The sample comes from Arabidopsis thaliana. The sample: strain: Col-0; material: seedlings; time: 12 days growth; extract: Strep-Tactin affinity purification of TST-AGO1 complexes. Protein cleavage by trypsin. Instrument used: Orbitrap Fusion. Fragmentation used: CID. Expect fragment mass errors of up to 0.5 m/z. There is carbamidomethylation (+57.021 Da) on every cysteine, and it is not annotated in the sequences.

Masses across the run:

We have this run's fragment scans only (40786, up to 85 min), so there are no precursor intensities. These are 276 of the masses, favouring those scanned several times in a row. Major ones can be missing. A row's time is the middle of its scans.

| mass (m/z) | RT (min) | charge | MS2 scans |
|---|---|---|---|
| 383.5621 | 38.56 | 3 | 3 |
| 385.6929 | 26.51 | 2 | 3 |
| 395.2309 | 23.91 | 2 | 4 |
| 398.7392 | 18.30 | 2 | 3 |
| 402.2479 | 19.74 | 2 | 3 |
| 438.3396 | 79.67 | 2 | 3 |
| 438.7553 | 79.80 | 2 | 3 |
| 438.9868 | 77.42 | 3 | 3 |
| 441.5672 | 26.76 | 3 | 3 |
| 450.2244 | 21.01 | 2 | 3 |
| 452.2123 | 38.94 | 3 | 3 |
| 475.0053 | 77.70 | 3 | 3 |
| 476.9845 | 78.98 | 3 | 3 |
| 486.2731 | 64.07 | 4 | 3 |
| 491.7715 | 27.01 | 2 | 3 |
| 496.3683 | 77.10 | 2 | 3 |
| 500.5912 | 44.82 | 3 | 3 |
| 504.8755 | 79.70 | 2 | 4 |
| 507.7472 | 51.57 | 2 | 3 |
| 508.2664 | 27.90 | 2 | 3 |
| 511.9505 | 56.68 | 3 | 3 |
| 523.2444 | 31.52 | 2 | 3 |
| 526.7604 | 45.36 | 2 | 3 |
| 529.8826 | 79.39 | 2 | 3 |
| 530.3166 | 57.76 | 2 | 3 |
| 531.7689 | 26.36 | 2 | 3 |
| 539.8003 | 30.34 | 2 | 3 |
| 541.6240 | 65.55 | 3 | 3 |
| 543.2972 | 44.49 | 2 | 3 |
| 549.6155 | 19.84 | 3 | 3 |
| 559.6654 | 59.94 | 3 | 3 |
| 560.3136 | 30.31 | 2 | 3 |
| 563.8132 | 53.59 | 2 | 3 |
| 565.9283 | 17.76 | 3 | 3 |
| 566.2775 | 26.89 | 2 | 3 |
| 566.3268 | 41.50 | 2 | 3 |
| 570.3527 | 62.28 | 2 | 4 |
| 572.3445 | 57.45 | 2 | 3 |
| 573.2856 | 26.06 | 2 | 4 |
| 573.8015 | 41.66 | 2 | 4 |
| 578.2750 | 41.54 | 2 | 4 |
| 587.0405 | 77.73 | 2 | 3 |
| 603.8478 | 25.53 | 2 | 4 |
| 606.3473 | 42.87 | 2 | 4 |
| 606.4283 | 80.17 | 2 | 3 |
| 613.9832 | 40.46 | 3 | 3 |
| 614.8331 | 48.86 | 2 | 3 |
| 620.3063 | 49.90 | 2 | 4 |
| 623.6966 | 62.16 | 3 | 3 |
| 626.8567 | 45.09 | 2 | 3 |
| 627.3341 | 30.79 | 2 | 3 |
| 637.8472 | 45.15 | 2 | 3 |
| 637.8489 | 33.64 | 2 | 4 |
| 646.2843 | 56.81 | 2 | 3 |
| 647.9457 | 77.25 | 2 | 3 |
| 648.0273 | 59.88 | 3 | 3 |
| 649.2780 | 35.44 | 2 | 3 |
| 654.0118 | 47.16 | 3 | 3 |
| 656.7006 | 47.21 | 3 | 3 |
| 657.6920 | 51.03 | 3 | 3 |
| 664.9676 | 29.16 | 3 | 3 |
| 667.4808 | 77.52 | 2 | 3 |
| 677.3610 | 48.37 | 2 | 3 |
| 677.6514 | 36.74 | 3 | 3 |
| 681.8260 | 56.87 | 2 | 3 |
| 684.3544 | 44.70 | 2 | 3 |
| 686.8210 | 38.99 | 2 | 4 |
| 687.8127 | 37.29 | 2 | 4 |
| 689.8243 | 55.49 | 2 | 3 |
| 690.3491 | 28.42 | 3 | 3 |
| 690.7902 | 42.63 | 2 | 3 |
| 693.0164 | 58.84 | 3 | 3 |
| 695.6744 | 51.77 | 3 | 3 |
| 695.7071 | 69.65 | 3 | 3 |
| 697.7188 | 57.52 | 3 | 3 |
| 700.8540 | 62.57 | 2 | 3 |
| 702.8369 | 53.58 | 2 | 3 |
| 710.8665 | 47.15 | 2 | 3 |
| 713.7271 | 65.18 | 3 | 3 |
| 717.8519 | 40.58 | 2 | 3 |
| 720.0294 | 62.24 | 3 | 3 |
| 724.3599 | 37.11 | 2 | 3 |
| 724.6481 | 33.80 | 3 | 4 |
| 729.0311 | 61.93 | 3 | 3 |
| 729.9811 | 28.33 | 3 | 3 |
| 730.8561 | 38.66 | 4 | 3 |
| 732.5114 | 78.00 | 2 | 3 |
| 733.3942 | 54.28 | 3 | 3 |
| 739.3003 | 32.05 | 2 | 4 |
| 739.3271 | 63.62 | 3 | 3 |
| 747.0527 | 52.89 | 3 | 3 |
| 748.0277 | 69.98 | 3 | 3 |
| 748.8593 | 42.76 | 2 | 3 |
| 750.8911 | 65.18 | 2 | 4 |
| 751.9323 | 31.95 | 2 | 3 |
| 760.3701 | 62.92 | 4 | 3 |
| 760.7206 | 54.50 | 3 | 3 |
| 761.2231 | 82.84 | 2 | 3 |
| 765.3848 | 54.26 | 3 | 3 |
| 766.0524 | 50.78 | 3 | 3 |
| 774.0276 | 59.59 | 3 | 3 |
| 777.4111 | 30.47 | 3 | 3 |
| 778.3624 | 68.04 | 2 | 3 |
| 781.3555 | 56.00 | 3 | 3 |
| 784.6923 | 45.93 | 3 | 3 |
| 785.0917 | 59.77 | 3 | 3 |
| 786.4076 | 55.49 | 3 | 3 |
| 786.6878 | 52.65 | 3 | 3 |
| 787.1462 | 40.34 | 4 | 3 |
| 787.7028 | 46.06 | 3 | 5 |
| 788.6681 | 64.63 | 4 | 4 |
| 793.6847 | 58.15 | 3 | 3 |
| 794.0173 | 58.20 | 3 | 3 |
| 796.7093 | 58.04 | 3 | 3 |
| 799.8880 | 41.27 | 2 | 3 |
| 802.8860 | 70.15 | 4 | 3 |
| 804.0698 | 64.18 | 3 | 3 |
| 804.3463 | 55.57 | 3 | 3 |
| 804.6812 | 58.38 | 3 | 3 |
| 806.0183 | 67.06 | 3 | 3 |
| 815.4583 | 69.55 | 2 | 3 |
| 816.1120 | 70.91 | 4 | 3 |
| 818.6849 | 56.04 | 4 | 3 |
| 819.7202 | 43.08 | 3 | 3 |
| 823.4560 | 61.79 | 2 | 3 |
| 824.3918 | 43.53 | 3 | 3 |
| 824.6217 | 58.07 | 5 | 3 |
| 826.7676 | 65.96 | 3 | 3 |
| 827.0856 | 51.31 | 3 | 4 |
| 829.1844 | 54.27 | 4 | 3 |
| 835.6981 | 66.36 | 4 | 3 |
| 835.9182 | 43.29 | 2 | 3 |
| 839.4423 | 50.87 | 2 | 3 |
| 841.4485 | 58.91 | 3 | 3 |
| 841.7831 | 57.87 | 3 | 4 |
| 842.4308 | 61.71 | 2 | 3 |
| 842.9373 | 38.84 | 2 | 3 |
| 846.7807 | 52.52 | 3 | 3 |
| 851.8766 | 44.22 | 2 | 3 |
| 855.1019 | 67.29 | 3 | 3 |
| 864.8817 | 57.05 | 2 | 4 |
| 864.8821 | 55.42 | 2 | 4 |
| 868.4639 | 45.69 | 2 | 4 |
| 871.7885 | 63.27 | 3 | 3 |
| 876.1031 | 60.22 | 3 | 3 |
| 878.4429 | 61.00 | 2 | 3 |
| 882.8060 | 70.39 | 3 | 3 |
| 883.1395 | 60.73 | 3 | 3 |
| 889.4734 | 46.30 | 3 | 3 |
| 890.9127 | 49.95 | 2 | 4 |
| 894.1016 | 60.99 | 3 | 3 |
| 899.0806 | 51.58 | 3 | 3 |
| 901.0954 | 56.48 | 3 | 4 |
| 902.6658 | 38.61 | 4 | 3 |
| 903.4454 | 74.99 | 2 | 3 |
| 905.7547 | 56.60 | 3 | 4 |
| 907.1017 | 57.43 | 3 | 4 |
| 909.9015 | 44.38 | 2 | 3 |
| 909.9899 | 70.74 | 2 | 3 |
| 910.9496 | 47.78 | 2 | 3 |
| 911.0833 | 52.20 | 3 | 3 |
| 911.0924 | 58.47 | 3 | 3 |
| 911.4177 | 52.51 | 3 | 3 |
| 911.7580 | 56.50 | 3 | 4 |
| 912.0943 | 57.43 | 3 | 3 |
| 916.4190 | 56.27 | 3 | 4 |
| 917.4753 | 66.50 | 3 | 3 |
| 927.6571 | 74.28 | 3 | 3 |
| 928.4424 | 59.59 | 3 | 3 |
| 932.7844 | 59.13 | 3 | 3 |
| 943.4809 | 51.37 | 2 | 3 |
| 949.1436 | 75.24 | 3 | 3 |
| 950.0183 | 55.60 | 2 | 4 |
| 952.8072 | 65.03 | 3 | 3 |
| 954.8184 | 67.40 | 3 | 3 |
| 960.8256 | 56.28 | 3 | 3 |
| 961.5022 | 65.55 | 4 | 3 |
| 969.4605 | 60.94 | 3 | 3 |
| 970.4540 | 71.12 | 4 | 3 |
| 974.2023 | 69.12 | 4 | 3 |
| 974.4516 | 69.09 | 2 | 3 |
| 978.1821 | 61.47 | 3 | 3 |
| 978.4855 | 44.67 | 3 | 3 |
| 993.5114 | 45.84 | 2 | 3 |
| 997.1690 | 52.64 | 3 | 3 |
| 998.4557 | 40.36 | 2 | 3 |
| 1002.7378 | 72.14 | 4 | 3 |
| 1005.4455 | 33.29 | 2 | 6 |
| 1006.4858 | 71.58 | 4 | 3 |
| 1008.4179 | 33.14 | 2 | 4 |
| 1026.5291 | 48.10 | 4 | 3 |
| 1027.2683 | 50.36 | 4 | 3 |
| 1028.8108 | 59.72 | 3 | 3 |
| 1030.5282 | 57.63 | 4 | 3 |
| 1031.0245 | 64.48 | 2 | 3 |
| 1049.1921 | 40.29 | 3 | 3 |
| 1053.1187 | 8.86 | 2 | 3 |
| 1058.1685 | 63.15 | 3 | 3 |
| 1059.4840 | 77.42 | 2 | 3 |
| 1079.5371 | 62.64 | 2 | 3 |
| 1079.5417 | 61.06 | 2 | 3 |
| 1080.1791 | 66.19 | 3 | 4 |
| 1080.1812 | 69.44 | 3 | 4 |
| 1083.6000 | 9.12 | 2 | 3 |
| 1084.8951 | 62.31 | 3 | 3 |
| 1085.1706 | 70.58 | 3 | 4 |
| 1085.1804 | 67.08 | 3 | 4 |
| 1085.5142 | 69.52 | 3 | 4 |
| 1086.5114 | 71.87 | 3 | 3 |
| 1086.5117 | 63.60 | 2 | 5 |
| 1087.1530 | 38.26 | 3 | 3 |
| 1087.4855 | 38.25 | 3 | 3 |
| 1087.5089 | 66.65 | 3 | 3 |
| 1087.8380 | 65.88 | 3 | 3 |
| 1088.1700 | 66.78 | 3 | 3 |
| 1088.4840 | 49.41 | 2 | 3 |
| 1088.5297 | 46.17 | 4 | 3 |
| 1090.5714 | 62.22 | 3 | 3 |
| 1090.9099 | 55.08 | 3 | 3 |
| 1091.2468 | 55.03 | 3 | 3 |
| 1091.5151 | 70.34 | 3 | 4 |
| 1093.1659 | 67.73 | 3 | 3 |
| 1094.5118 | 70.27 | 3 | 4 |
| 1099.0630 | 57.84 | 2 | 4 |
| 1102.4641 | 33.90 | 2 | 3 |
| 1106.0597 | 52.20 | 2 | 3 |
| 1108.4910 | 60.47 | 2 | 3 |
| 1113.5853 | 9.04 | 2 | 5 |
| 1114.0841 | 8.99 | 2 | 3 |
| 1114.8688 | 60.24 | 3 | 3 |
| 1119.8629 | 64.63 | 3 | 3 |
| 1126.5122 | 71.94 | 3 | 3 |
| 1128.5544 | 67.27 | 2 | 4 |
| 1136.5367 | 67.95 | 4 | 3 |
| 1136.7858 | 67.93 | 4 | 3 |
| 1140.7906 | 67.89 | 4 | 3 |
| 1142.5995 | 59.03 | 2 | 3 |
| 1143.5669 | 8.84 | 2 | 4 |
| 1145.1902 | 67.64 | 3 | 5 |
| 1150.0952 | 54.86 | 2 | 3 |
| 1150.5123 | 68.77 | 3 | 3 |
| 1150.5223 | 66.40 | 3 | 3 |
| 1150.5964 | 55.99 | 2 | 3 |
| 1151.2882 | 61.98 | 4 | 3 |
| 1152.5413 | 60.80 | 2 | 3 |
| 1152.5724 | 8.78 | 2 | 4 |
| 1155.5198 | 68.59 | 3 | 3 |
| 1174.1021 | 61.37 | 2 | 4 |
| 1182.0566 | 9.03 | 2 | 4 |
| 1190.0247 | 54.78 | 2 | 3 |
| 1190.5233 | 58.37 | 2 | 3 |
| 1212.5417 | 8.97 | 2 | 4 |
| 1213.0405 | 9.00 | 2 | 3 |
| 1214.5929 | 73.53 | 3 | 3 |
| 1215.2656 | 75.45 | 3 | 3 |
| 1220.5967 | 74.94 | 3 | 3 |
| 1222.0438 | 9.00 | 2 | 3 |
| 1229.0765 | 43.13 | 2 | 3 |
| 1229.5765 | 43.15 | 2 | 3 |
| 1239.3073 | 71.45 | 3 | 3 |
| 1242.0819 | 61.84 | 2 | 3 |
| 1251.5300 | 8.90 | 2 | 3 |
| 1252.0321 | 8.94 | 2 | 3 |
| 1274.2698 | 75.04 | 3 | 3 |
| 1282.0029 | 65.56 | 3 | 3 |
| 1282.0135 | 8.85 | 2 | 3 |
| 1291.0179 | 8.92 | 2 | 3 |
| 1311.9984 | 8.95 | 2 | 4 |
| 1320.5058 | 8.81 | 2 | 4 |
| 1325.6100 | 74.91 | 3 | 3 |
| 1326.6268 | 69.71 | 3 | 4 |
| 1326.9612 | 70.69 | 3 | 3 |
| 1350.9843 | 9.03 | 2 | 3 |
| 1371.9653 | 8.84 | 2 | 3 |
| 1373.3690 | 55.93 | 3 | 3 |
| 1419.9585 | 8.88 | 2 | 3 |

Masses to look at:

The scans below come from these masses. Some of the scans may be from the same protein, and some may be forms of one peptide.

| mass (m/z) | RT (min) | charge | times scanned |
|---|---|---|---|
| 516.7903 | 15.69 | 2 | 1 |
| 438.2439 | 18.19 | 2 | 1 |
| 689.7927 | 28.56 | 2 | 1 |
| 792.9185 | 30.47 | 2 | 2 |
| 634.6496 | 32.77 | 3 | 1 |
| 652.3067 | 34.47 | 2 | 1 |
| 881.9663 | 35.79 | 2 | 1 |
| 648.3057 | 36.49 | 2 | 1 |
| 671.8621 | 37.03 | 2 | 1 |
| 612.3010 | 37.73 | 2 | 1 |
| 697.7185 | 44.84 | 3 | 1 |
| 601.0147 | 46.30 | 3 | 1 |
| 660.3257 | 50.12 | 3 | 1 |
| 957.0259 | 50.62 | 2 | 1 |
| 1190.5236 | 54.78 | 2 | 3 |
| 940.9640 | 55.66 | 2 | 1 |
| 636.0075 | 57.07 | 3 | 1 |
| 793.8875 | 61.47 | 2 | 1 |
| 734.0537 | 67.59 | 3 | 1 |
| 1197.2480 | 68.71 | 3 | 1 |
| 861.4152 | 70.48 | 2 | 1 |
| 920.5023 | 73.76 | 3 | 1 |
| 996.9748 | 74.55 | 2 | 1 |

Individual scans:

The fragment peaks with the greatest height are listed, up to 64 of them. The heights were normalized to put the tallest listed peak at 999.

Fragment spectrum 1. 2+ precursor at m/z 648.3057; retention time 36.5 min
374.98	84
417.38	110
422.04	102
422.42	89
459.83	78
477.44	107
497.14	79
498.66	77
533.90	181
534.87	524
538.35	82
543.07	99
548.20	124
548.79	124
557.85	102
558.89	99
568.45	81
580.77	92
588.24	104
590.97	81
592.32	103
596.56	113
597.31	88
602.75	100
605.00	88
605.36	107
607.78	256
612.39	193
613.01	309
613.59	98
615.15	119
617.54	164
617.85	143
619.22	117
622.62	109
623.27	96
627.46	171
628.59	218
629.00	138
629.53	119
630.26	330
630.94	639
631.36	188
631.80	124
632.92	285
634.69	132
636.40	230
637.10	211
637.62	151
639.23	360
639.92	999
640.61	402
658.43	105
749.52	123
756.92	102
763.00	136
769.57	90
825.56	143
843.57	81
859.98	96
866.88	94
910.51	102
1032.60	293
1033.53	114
Ions assigned:
498.66 → y(8)++
639.23 → prec-H2O++
749.52 → y(6)+
Interpretation: EAVSCCIDTIK
Est. probability: 90%
Protein: hypothetical protein (AXX17_At5g01860, A0A178UEN5)

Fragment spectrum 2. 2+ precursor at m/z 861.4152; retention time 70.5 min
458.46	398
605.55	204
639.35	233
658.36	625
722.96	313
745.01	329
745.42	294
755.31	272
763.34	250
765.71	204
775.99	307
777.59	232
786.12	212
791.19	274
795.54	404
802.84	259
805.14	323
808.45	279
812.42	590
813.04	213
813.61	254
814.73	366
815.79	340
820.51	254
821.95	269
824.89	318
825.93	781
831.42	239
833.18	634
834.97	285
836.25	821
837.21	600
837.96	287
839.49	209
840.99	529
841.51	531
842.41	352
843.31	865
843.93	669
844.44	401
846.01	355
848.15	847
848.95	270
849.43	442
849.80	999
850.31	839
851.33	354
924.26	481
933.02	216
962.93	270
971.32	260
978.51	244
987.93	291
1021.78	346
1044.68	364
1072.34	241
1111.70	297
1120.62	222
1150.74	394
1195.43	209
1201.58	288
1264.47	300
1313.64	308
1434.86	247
Ions assigned:
458.46 → y(4)+
658.36 → y(6)+
745.42 → y(7)+
820.51 → a(7)+
833.18 → y(14)++
1021.78 → y(9)+
1150.74 → y(10)+
1264.47 → b(11)+
1313.64 → y(11)+
1434.86 → b(13)+
Interpretation: GFGFYEFESAEGILR
Est. probability: 90%
Protein: RNA-binding motif protein 25 (RBM25, Q8VY15)

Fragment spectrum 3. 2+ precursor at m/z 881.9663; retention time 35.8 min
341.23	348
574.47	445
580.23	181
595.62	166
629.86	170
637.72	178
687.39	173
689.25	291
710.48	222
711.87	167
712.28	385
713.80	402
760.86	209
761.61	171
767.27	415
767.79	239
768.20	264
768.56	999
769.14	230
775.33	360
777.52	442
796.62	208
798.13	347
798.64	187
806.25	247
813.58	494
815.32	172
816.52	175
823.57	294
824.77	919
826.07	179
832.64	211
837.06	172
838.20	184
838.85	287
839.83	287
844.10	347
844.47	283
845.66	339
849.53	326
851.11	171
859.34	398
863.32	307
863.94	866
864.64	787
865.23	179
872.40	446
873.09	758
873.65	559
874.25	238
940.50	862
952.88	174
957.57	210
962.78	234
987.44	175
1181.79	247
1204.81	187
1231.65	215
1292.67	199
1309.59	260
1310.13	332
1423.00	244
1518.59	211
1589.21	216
Ions assigned:
341.23 → b(3)+
574.47 → y(5)+
595.62 → b(10)++
689.25 → y(6)+
710.48 → b(6)+
712.28 → y(12)++
768.56 → y(13)++
823.57 → b(7)+
832.64 → y(14)++
873.09 → prec-H2O++
940.50 → y(8)+
1292.67 → y(11)-NH3+
1309.59 → y(11)+
Interpretation: VQIIQQINHDGEVNR
Est. probability: 99%
Protein: Histone-binding protein MSI1 (MSI1, O22467)

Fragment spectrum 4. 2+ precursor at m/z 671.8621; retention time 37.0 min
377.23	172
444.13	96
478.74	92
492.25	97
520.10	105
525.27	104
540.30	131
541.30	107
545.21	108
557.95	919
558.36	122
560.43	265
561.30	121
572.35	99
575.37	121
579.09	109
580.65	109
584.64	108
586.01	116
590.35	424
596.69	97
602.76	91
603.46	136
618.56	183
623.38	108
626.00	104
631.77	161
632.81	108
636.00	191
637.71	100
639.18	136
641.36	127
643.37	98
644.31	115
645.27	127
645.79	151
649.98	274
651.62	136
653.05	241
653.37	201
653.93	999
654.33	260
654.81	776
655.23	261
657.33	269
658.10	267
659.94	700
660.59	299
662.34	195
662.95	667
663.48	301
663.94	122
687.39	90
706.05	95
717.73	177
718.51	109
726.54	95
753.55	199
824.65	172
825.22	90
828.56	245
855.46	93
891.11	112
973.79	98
Ions assigned:
540.30 → b(5)+
590.35 → y(5)+
654.33 → b(6)+
662.95 → prec-H2O++
753.55 → b(7)+
Interpretation: LAQNLNVPVSCK
Est. probability: 90%
Protein: tRNA-dihydrouridine(16/17) synthase [NAD(P)(+)] (At5g67220, A0A178U7R5)

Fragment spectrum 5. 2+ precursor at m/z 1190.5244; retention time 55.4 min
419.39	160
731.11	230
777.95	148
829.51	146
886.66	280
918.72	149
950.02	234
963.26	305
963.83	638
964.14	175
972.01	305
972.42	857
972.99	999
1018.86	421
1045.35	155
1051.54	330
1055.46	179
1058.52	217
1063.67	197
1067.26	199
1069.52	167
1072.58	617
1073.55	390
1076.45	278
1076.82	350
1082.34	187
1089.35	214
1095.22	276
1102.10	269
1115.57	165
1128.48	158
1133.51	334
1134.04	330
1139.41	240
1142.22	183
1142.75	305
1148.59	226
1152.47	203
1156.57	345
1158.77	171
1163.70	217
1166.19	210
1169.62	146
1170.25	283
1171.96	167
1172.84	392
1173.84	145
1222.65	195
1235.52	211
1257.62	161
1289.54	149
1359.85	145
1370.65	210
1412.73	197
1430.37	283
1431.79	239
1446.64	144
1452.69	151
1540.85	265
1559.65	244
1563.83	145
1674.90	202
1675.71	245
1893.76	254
Ions assigned: -
Interpretation: unidentified

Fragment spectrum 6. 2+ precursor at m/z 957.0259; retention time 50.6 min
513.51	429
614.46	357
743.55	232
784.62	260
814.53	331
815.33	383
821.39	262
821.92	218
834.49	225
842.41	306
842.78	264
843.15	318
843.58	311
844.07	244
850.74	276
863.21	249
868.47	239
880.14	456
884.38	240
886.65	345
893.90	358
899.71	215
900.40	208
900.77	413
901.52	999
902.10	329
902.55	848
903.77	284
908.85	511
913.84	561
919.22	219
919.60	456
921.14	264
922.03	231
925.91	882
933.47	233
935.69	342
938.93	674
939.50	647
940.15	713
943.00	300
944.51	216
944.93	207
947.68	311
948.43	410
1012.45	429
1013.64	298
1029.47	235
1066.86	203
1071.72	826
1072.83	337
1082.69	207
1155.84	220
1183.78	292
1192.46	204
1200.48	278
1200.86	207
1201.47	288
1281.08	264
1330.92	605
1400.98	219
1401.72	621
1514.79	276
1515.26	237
Ions assigned:
614.46 → y(5)+
743.55 → y(6)+
814.53 → y(7)+
842.41 → b(8)+
901.52 → y(8)+
948.43 → prec-H2O++
1012.45 → b(10)+
1013.64 → b(10)+ 13C
1071.72 → y(10)+
1072.83 → y(10)+ 13C
1183.78 → y(11)-NH3+
Interpretation: AAEKLAEEGISAEVINLR
Est. probability: 99%
Protein: Pyruvate dehydrogenase E1 component subunit beta-1, mitochondrial (PDH2, Q38799)

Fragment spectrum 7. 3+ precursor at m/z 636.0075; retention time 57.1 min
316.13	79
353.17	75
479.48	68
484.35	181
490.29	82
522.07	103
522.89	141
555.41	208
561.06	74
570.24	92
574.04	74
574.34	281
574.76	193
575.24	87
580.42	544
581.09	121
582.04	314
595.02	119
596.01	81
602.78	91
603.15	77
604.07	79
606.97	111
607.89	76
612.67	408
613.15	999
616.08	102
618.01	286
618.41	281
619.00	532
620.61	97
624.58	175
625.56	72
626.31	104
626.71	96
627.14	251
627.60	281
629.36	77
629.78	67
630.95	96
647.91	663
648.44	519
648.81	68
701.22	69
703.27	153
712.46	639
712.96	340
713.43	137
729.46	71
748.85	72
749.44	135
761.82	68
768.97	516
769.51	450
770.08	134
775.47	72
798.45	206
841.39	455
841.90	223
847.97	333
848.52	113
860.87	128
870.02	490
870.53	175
Ions assigned:
522.89 → b(11)++
570.24 → y(9)++ or b(12)-H2O++
627.14 → y(11)++
648.44 → y(5)+
749.44 → y(6)+
775.47 → y(14)++
Interpretation: AVVSSPLGGEFLTDCLLK
Est. probability: 90%
Protein: Actin-related protein 4 (ARP4, Q84M92)

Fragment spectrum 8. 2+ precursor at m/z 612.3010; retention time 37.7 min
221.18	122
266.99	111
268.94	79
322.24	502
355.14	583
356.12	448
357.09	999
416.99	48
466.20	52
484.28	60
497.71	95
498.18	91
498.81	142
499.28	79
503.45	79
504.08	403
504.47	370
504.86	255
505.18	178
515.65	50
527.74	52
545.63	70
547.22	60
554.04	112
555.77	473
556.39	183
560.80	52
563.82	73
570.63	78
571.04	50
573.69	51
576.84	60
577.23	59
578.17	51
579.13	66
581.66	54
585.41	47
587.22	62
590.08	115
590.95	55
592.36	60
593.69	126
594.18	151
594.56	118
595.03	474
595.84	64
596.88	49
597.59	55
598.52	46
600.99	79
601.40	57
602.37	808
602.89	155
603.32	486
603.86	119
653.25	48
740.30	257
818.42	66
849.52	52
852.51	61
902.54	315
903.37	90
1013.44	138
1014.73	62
Ions assigned:
322.24 → y(2)+
466.20 → b(5)-H2O+
484.28 → b(5)+
555.77 → y(10)++
653.25 → y(5)+
740.30 → y(6)+
902.54 → b(9)+
903.37 → b(9)+ 13C
1013.44 → y(9)+
Interpretation: IPSSVSESDFR
Est. probability: 99%
Protein: hypothetical protein (AT9943_LOCUS17721, A0A7G2F3V0)

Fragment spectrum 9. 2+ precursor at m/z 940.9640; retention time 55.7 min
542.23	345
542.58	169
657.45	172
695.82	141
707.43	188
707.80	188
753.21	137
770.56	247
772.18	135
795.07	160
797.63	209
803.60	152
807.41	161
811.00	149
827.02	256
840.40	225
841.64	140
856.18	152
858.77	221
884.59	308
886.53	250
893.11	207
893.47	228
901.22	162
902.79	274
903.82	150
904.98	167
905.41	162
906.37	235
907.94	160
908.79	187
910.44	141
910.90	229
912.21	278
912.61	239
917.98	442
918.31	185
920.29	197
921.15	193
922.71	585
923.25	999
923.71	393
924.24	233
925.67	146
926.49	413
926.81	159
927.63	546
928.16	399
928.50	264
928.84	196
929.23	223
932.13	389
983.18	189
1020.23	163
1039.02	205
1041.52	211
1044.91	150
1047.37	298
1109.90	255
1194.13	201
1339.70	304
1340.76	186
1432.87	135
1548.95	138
Ions assigned:
542.23 → y(4)+
657.45 → y(5)+
707.43 → b(7)-H2O+ or y(12)++
840.40 → b(8)+
884.59 → y(15)++
926.49 → y(7)+
932.13 → prec-H2O++
1041.52 → y(8)+
1339.70 → b(12)+
1340.76 → b(12)+ 13C
Interpretation: LPQEASVDDLRDYFGR
Est. probability: 90%
Protein: hypothetical protein (AT9943_LOCUS17721, A0A7G2F3V0)

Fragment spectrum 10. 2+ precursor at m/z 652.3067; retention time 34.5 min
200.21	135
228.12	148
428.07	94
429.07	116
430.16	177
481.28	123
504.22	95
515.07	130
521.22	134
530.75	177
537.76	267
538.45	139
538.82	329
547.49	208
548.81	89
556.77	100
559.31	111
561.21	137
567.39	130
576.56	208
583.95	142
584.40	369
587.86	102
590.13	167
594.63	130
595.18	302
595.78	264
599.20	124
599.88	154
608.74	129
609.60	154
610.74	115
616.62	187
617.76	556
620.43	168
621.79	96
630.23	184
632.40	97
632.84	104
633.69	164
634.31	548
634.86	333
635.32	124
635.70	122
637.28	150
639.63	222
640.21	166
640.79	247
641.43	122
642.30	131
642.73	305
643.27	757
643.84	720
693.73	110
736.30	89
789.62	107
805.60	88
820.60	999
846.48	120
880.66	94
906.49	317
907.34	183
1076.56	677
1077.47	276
Ions assigned: -
Interpretation: no peptide assigned

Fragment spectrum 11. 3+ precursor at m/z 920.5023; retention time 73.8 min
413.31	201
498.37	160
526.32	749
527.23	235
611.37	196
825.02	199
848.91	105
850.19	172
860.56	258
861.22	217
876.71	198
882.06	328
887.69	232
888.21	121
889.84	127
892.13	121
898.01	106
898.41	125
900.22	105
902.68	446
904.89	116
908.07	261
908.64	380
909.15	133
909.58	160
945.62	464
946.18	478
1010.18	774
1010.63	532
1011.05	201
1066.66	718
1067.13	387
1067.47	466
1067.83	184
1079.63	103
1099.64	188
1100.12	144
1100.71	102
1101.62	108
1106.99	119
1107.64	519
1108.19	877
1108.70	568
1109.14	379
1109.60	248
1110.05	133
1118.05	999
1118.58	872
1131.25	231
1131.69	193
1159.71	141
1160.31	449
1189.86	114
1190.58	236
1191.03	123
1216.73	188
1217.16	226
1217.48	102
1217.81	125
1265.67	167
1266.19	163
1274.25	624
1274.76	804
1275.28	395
Ions assigned:
611.37 → b(6)-NH3+
825.02 → y(16)++
860.56 → y(17)++
876.71 → y(8)+
887.69 → y(26)+++
945.62 → y(19)++
1010.18 → y(20)++
1066.66 → y(21)++
1131.25 → y(22)++
1159.71 → y(23)++
1217.16 → y(24)++
1274.25 → y(25)++
Interpretation: VLDNGEIEGIAALVSSLDSAGKINFVK
Est. probability: 90%
Protein: Aspartate--tRNA ligase, chloroplastic/mitochondrial (At4g33760, F4JJT9)

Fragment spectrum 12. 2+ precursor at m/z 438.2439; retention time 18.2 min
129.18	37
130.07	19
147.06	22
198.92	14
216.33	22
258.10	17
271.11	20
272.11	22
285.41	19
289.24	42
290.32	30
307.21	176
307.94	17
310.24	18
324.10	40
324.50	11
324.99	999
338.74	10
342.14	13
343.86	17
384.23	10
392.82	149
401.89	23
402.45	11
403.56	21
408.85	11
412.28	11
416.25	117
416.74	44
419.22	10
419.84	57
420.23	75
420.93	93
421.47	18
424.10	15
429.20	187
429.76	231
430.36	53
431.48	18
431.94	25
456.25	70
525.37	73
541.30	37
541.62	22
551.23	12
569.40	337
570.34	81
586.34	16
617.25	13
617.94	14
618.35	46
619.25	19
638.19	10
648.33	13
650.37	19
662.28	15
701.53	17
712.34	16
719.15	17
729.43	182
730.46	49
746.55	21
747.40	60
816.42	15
Ions assigned:
147.06 → y(1)+
289.24 → y(2)-H2O+
307.21 → y(2)+
420.23 → y(3)+
429.20 → prec-H2O++
456.25 → b(4)+
569.40 → b(5)+
570.34 → b(5)+ 13C
618.35 → y(5)+
619.25 → y(5)+ 13C
729.43 → b(6)+
730.46 → b(6)+ 13C
Interpretation: RTPTICK
Est. probability: 98%
Protein: Is a member of the PF|00364 Biotin-requiring enzymes family (BLP1, Q8VZ68)

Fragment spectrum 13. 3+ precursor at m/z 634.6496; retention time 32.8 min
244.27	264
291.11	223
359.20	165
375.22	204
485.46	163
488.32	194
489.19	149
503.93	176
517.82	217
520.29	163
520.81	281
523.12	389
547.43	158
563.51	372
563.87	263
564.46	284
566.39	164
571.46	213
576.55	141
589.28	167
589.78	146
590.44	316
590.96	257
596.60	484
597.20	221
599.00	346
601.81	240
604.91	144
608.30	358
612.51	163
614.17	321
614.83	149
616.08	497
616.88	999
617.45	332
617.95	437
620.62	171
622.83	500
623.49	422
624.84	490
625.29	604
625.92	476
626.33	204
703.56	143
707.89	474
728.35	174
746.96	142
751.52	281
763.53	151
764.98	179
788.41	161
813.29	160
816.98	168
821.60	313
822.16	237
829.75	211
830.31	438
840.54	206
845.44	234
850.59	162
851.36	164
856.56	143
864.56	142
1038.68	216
Ions assigned:
244.27 → y(2)+
375.22 → y(3)+
488.32 → y(4)+
596.60 → y(16)+++
614.17 → y(11)++
625.29 → y(5)+
707.89 → b(13)++
728.35 → y(13)++
830.31 → b(15)++
840.54 → y(7)+
850.59 → y(15)++
1038.68 → y(9)+
Interpretation: DSDETKSTVVNTHLMPK
Est. probability: 99%
Protein: Is a member of the PF|00364 Biotin-requiring enzymes family (BLP1, Q8VZ68)

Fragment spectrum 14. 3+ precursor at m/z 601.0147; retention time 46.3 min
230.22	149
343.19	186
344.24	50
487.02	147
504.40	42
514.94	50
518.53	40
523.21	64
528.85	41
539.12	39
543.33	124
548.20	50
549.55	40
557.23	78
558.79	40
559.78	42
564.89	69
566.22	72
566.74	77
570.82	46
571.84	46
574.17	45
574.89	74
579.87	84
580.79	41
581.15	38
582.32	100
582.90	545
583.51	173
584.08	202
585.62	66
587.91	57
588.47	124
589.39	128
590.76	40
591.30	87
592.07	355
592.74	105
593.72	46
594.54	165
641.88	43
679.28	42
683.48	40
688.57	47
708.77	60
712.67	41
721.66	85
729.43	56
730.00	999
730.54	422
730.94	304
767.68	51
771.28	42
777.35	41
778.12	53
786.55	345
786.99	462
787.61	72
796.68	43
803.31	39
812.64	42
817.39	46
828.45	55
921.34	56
Ions assigned:
230.22 → b(2)+
343.19 → b(3)+
487.02 → y(13)+++ or y(4)-NH3+
582.32 → a(6)+
592.74 → b(11)++
730.00 → y(13)++
786.55 → y(14)++
803.31 → y(7)+
Interpretation: TKIPAVFKIDALNENK
Est. probability: 75%
Protein: Beta-lactoglobulin (LGB, P02754, Bos taurus), a common contaminant, if the peptide is right

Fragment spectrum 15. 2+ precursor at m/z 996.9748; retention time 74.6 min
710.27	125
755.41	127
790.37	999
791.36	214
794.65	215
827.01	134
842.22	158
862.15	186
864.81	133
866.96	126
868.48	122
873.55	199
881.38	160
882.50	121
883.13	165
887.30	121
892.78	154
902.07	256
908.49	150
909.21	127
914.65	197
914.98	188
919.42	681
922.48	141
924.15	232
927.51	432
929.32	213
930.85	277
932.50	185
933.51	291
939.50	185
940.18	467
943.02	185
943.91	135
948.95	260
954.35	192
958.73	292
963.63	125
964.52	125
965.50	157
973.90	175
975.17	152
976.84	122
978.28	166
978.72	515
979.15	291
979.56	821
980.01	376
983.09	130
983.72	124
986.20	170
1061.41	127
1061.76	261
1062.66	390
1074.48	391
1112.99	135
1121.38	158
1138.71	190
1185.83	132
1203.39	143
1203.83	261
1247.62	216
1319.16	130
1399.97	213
Ions assigned:
790.37 → y(6)+
791.36 → y(6)+ 13C
883.13 → y(15)++
919.42 → y(7)+
932.50 → b(8)+
1061.41 → y(9)+
1074.48 → b(10)+
1203.83 → b(11)+
1247.62 → y(10)+
Interpretation: DIVSFLAWAAEPEMEER
Est. probability: 90%
Protein: Cytochrome c1 1, heme protein, mitochondrial (CYC1-1, Q9LK29)

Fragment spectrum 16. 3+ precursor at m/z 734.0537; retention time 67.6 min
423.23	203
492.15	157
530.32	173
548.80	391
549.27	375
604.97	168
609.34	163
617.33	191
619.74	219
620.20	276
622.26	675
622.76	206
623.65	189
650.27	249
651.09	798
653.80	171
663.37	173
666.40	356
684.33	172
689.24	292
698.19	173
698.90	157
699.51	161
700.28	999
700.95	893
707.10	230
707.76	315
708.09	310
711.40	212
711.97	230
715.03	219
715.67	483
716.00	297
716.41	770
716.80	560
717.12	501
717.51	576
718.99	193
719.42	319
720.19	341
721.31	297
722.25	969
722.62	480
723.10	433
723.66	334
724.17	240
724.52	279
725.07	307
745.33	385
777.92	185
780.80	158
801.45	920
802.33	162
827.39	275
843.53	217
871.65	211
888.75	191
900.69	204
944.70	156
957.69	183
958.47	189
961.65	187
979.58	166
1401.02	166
Ions assigned:
530.32 → y(5)-H2O+
548.80 → b(11)++
609.34 → y(12)++
622.26 → b(12)++
651.09 → b(13)++
700.28 → b(14)++
722.25 → y(14)++
801.45 → y(8)+
802.33 → y(8)+ 13C
827.39 → b(17)++
900.69 → y(9)+
957.69 → y(10)+
961.65 → b(20)-H2O++
Interpretation: QCGAAPGDLILFGVGPVTSVNK
Est. probability: 90%
Protein: Aspartate--tRNA ligase, chloroplastic/mitochondrial (At4g33760, F4JJT9)

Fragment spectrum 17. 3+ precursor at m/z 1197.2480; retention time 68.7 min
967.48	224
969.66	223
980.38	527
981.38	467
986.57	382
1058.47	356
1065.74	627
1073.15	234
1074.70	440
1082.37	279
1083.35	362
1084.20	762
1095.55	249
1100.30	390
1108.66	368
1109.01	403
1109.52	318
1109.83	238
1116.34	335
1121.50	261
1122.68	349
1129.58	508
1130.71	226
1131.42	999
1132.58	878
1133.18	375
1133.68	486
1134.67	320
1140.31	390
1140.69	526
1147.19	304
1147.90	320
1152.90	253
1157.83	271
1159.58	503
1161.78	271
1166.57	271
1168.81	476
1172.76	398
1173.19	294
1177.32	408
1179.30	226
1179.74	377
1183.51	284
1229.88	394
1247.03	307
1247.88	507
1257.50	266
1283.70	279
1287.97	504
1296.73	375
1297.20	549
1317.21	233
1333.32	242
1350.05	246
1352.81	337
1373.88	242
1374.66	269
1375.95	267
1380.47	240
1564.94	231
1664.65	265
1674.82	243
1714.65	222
Ions assigned:
1109.01 → b(20)++
1172.76 → b(21)++
1283.70 → b(12)+
1374.66 → y(24)++
Interpretation: MILGTHTSESEPNYLMLAQVQLPLDDTESEAR via the M+1 peak
Est. probability: 30%
Lower-ranked matches: MILGTHTSESEPN(deam)YLMLAQVQLPLDDTESEAR (20%)
The extra dalton could be deamidation or an isotope peak.
Protein: Histone-binding protein MSI1 (MSI1, O22467), if the peptide is right

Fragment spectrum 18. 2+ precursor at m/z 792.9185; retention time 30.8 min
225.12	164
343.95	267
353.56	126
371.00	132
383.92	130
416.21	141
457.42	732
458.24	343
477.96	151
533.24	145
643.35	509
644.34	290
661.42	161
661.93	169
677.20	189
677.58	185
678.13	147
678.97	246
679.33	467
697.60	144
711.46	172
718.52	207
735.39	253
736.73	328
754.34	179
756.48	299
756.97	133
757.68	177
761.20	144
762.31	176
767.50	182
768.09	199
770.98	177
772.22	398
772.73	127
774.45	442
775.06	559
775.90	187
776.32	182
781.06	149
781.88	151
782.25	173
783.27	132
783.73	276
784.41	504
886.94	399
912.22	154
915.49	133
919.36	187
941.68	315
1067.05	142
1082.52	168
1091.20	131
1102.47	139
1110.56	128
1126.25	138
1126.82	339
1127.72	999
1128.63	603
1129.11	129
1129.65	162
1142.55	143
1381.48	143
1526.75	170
Ions assigned:
457.42 → b(4)+
784.41 → prec-H2O++
941.68 → b(8)+
Interpretation: NDVQEEILSKPQGK
Est. probability: 55%
Protein: Synergin gamma C-terminal domain-containing protein (At1g54920, F4HYL8), if the peptide is right

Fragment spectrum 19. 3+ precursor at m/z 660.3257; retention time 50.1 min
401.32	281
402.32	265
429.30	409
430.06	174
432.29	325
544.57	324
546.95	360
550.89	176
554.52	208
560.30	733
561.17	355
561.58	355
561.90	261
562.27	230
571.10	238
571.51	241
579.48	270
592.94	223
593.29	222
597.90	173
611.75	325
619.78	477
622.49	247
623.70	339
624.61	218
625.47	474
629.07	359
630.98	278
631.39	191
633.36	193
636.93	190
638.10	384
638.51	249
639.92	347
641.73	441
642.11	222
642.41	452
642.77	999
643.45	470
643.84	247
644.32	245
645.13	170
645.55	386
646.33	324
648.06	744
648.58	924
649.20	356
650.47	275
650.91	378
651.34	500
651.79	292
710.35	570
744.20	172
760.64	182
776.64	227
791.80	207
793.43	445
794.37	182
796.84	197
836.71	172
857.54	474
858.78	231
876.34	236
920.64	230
Ions assigned:
401.32 → y(3)+ or y(6)++
560.30 → b(5)+
561.17 → b(5)+ 13C
561.58 → b(10)++
710.35 → y(12)++
Interpretation: (ac)-M(ox)SGLLLAYVDGRDEPER
Est. probability: 45%
Protein: At1g07480 (At1g07480/F22G5.14, Q8W499), if the peptide is right

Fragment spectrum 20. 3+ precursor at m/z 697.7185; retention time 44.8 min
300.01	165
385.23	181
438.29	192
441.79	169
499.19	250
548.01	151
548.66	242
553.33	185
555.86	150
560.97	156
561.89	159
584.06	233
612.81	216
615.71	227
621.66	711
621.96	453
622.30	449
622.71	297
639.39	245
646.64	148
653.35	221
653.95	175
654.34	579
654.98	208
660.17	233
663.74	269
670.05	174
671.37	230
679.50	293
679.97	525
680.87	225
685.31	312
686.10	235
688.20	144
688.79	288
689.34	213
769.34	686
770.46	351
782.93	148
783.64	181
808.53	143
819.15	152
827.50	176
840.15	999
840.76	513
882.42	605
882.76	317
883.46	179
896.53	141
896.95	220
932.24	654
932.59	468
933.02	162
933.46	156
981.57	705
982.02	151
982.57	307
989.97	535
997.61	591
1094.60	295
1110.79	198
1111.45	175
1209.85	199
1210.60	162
Ions assigned:
300.01 → b(3)+
385.23 → y(6)++ or a(4)+
438.29 → y(3)+
548.01 → y(9)++
553.33 → y(4)+
555.86 → b(10)++
621.66 → y(16)+++
639.39 → b(6)-NH3+
654.34 → y(5)+
660.17 → y(17)+++
769.34 → y(6)+
782.93 → y(13)++
827.50 → b(15)++
840.15 → y(14)++
882.42 → y(7)+
896.95 → y(15)++
932.24 → y(16)++
981.57 → y(8)+
989.97 → y(17)++
997.61 → b(9)+
1094.60 → y(9)+
1110.79 → b(10)+
1209.85 → b(11)+
Interpretation: IDALNENKVLVLDTDYKK
Est. probability: 99%
Protein: Beta-lactoglobulin (LGB, P02754, Bos taurus), a common contaminant

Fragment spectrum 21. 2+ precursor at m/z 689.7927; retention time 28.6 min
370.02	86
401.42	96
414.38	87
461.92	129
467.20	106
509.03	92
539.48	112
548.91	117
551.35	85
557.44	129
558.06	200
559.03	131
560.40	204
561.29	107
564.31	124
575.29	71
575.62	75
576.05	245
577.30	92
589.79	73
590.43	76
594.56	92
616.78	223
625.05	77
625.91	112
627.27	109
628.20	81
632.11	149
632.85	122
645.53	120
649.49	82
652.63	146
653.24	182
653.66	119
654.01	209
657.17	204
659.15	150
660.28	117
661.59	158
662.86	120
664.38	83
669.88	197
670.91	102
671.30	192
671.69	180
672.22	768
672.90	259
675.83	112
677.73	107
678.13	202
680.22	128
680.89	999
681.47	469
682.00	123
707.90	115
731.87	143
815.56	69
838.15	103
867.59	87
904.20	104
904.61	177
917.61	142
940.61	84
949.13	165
Ions assigned:
564.31 → y(4)+
680.89 → prec-H2O++
815.56 → b(7)+
904.20 → y(7)+
Interpretation: QMTNPDQEMER
Est. probability: 90%
Protein: Eukaryotic translation initiation factor isoform 4G-2 (EIF(ISO)4G2, O82233)

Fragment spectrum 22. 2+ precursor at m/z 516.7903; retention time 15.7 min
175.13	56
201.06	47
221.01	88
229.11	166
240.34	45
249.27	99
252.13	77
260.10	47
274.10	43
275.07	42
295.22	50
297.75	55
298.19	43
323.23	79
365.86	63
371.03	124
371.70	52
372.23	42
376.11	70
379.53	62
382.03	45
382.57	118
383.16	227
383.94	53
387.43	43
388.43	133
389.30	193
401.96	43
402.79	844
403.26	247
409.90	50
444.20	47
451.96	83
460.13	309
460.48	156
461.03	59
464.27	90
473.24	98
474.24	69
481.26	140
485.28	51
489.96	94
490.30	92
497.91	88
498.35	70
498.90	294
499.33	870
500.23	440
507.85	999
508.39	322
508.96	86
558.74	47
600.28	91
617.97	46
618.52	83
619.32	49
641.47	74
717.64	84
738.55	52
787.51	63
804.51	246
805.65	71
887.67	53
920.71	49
Ions assigned:
201.06 → a(2)+
229.11 → b(2)+
298.19 → b(3)-H2O+
376.11 → y(3)+
402.79 → y(7)++
460.13 → y(8)++
473.24 → y(4)-NH3+
490.30 → y(4)+
507.85 → prec-H2O++
600.28 → y(5)-H2O+
618.52 → y(5)+
717.64 → y(6)+
787.51 → y(7)-NH3+
804.51 → y(7)+
805.65 → y(7)+ 13C
Interpretation: IDSVKNTQK
Est. probability: 99%
Protein: ATP synthase gamma chain 1, chloroplastic (ATPC1, Q01908) (or a close relative)

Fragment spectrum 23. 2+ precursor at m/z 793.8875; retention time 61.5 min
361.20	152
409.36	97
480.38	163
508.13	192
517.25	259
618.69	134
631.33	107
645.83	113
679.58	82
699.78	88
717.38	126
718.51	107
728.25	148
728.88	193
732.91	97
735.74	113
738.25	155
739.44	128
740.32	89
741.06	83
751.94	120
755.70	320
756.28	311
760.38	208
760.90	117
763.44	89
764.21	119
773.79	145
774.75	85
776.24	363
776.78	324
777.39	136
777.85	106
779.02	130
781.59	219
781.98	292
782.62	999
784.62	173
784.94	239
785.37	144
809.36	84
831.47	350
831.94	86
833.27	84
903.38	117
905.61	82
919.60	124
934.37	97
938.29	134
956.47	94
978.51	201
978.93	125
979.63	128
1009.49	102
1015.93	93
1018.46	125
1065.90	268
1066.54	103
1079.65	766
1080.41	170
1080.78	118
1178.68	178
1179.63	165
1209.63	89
Ions assigned:
361.20 → y(3)+
409.36 → b(4)+
480.38 → a(5)+
508.13 → b(5)+
517.25 → y(5)+
631.33 → y(6)+
756.28 → b(7)+
760.38 → y(7)+
784.94 → prec-H2O++
809.36 → b(8)-H2O+
831.47 → y(8)+
956.47 → b(9)+
978.51 → y(9)+
1079.65 → y(10)+
1178.68 → y(11)+
1179.63 → y(11)+ 13C
1209.63 → b(12)-NH3+
Interpretation: GFGFVTFAENGVADR
Est. probability: 99%
Protein: hypothetical protein (AT9943_LOCUS17721, A0A7G2F3V0)

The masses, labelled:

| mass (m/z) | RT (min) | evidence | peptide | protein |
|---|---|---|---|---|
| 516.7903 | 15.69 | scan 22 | IDSVKNTQK | ATPC1 (or a close relative) |
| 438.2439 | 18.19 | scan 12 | RTPTICK | BLP1 |
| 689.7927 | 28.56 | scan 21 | QMTNPDQEMER | EIF(ISO)4G2 |
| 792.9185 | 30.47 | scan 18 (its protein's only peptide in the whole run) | NDVQEEILSKPQGK (uncertain) | Synergin gamma C-terminal domain-containing protein (F4HYL8), if the peptide is right (rests on one peptide) |
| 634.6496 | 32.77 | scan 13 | DSDETKSTVVNTHLMPK | BLP1 |
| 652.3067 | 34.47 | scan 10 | no label | - |
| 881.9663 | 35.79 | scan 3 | VQIIQQINHDGEVNR | MSI1 |
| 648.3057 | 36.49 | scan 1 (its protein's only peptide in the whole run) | EAVSCCIDTIK | hypothetical protein (A0A178UEN5) (rests on one peptide) |
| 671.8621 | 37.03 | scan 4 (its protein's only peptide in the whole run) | LAQNLNVPVSCK | tRNA-dihydrouridine(16/17) synthase [NAD(P)(+)] (A0A178U7R5) (rests on one peptide) |
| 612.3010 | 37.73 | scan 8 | IPSSVSESDFR | hypothetical protein (A0A7G2F3V0) |
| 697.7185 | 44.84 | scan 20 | IDALNENKVLVLDTDYKK | LGB of Bos taurus, a contaminant |
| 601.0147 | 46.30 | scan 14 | TKIPAVFKIDALNENK (uncertain) | LGB of Bos taurus, a contaminant, if the peptide is right |
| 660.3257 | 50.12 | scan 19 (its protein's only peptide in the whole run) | (ac)-M(ox)SGLLLAYVDGRDEPER (only a guess) | At1g07480 (Q8W499), if the peptide is right (rests on one peptide) |
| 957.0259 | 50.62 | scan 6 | AAEKLAEEGISAEVINLR | PDH2 |
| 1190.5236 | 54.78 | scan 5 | no label | - |
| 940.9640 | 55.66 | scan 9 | LPQEASVDDLRDYFGR | hypothetical protein (A0A7G2F3V0) |
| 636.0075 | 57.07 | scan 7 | AVVSSPLGGEFLTDCLLK | ARP4 |
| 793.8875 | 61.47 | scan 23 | GFGFVTFAENGVADR | hypothetical protein (A0A7G2F3V0) |
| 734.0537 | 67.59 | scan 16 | QCGAAPGDLILFGVGPVTSVNK | At4g33760 |
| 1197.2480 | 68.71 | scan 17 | MILGTHTSESEPNYLMLAQVQLPLDDTESEAR via the M+1 peak (only a guess) | MSI1, if the peptide is right |
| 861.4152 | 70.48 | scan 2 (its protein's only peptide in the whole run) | GFGFYEFESAEGILR | RBM25 (rests on one peptide) |
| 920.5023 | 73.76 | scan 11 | VLDNGEIEGIAALVSSLDSAGKINFVK | At4g33760 |
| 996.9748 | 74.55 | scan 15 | DIVSFLAWAAEPEMEER | CYC1-1 |

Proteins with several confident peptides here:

- Scans 8, 9 and 23: 3 peptides of hypothetical protein (AT9943_LOCUS17721, A0A7G2F3V0). These scans cover residues 125-135, 274-289 and 309-323 of its 406 residues.
- Scans 11 and 16: 2 peptides of Aspartate--tRNA ligase, chloroplastic/mitochondrial (At4g33760, F4JJT9). These scans cover residues 439-487 of its 664 residues.
- Scans 12 and 13: 2 peptides of Is a member of the PF|00364 Biotin-requiring enzymes family (BLP1, Q8VZ68). These scans cover residues 74-90 and 206-212 of its 274 residues.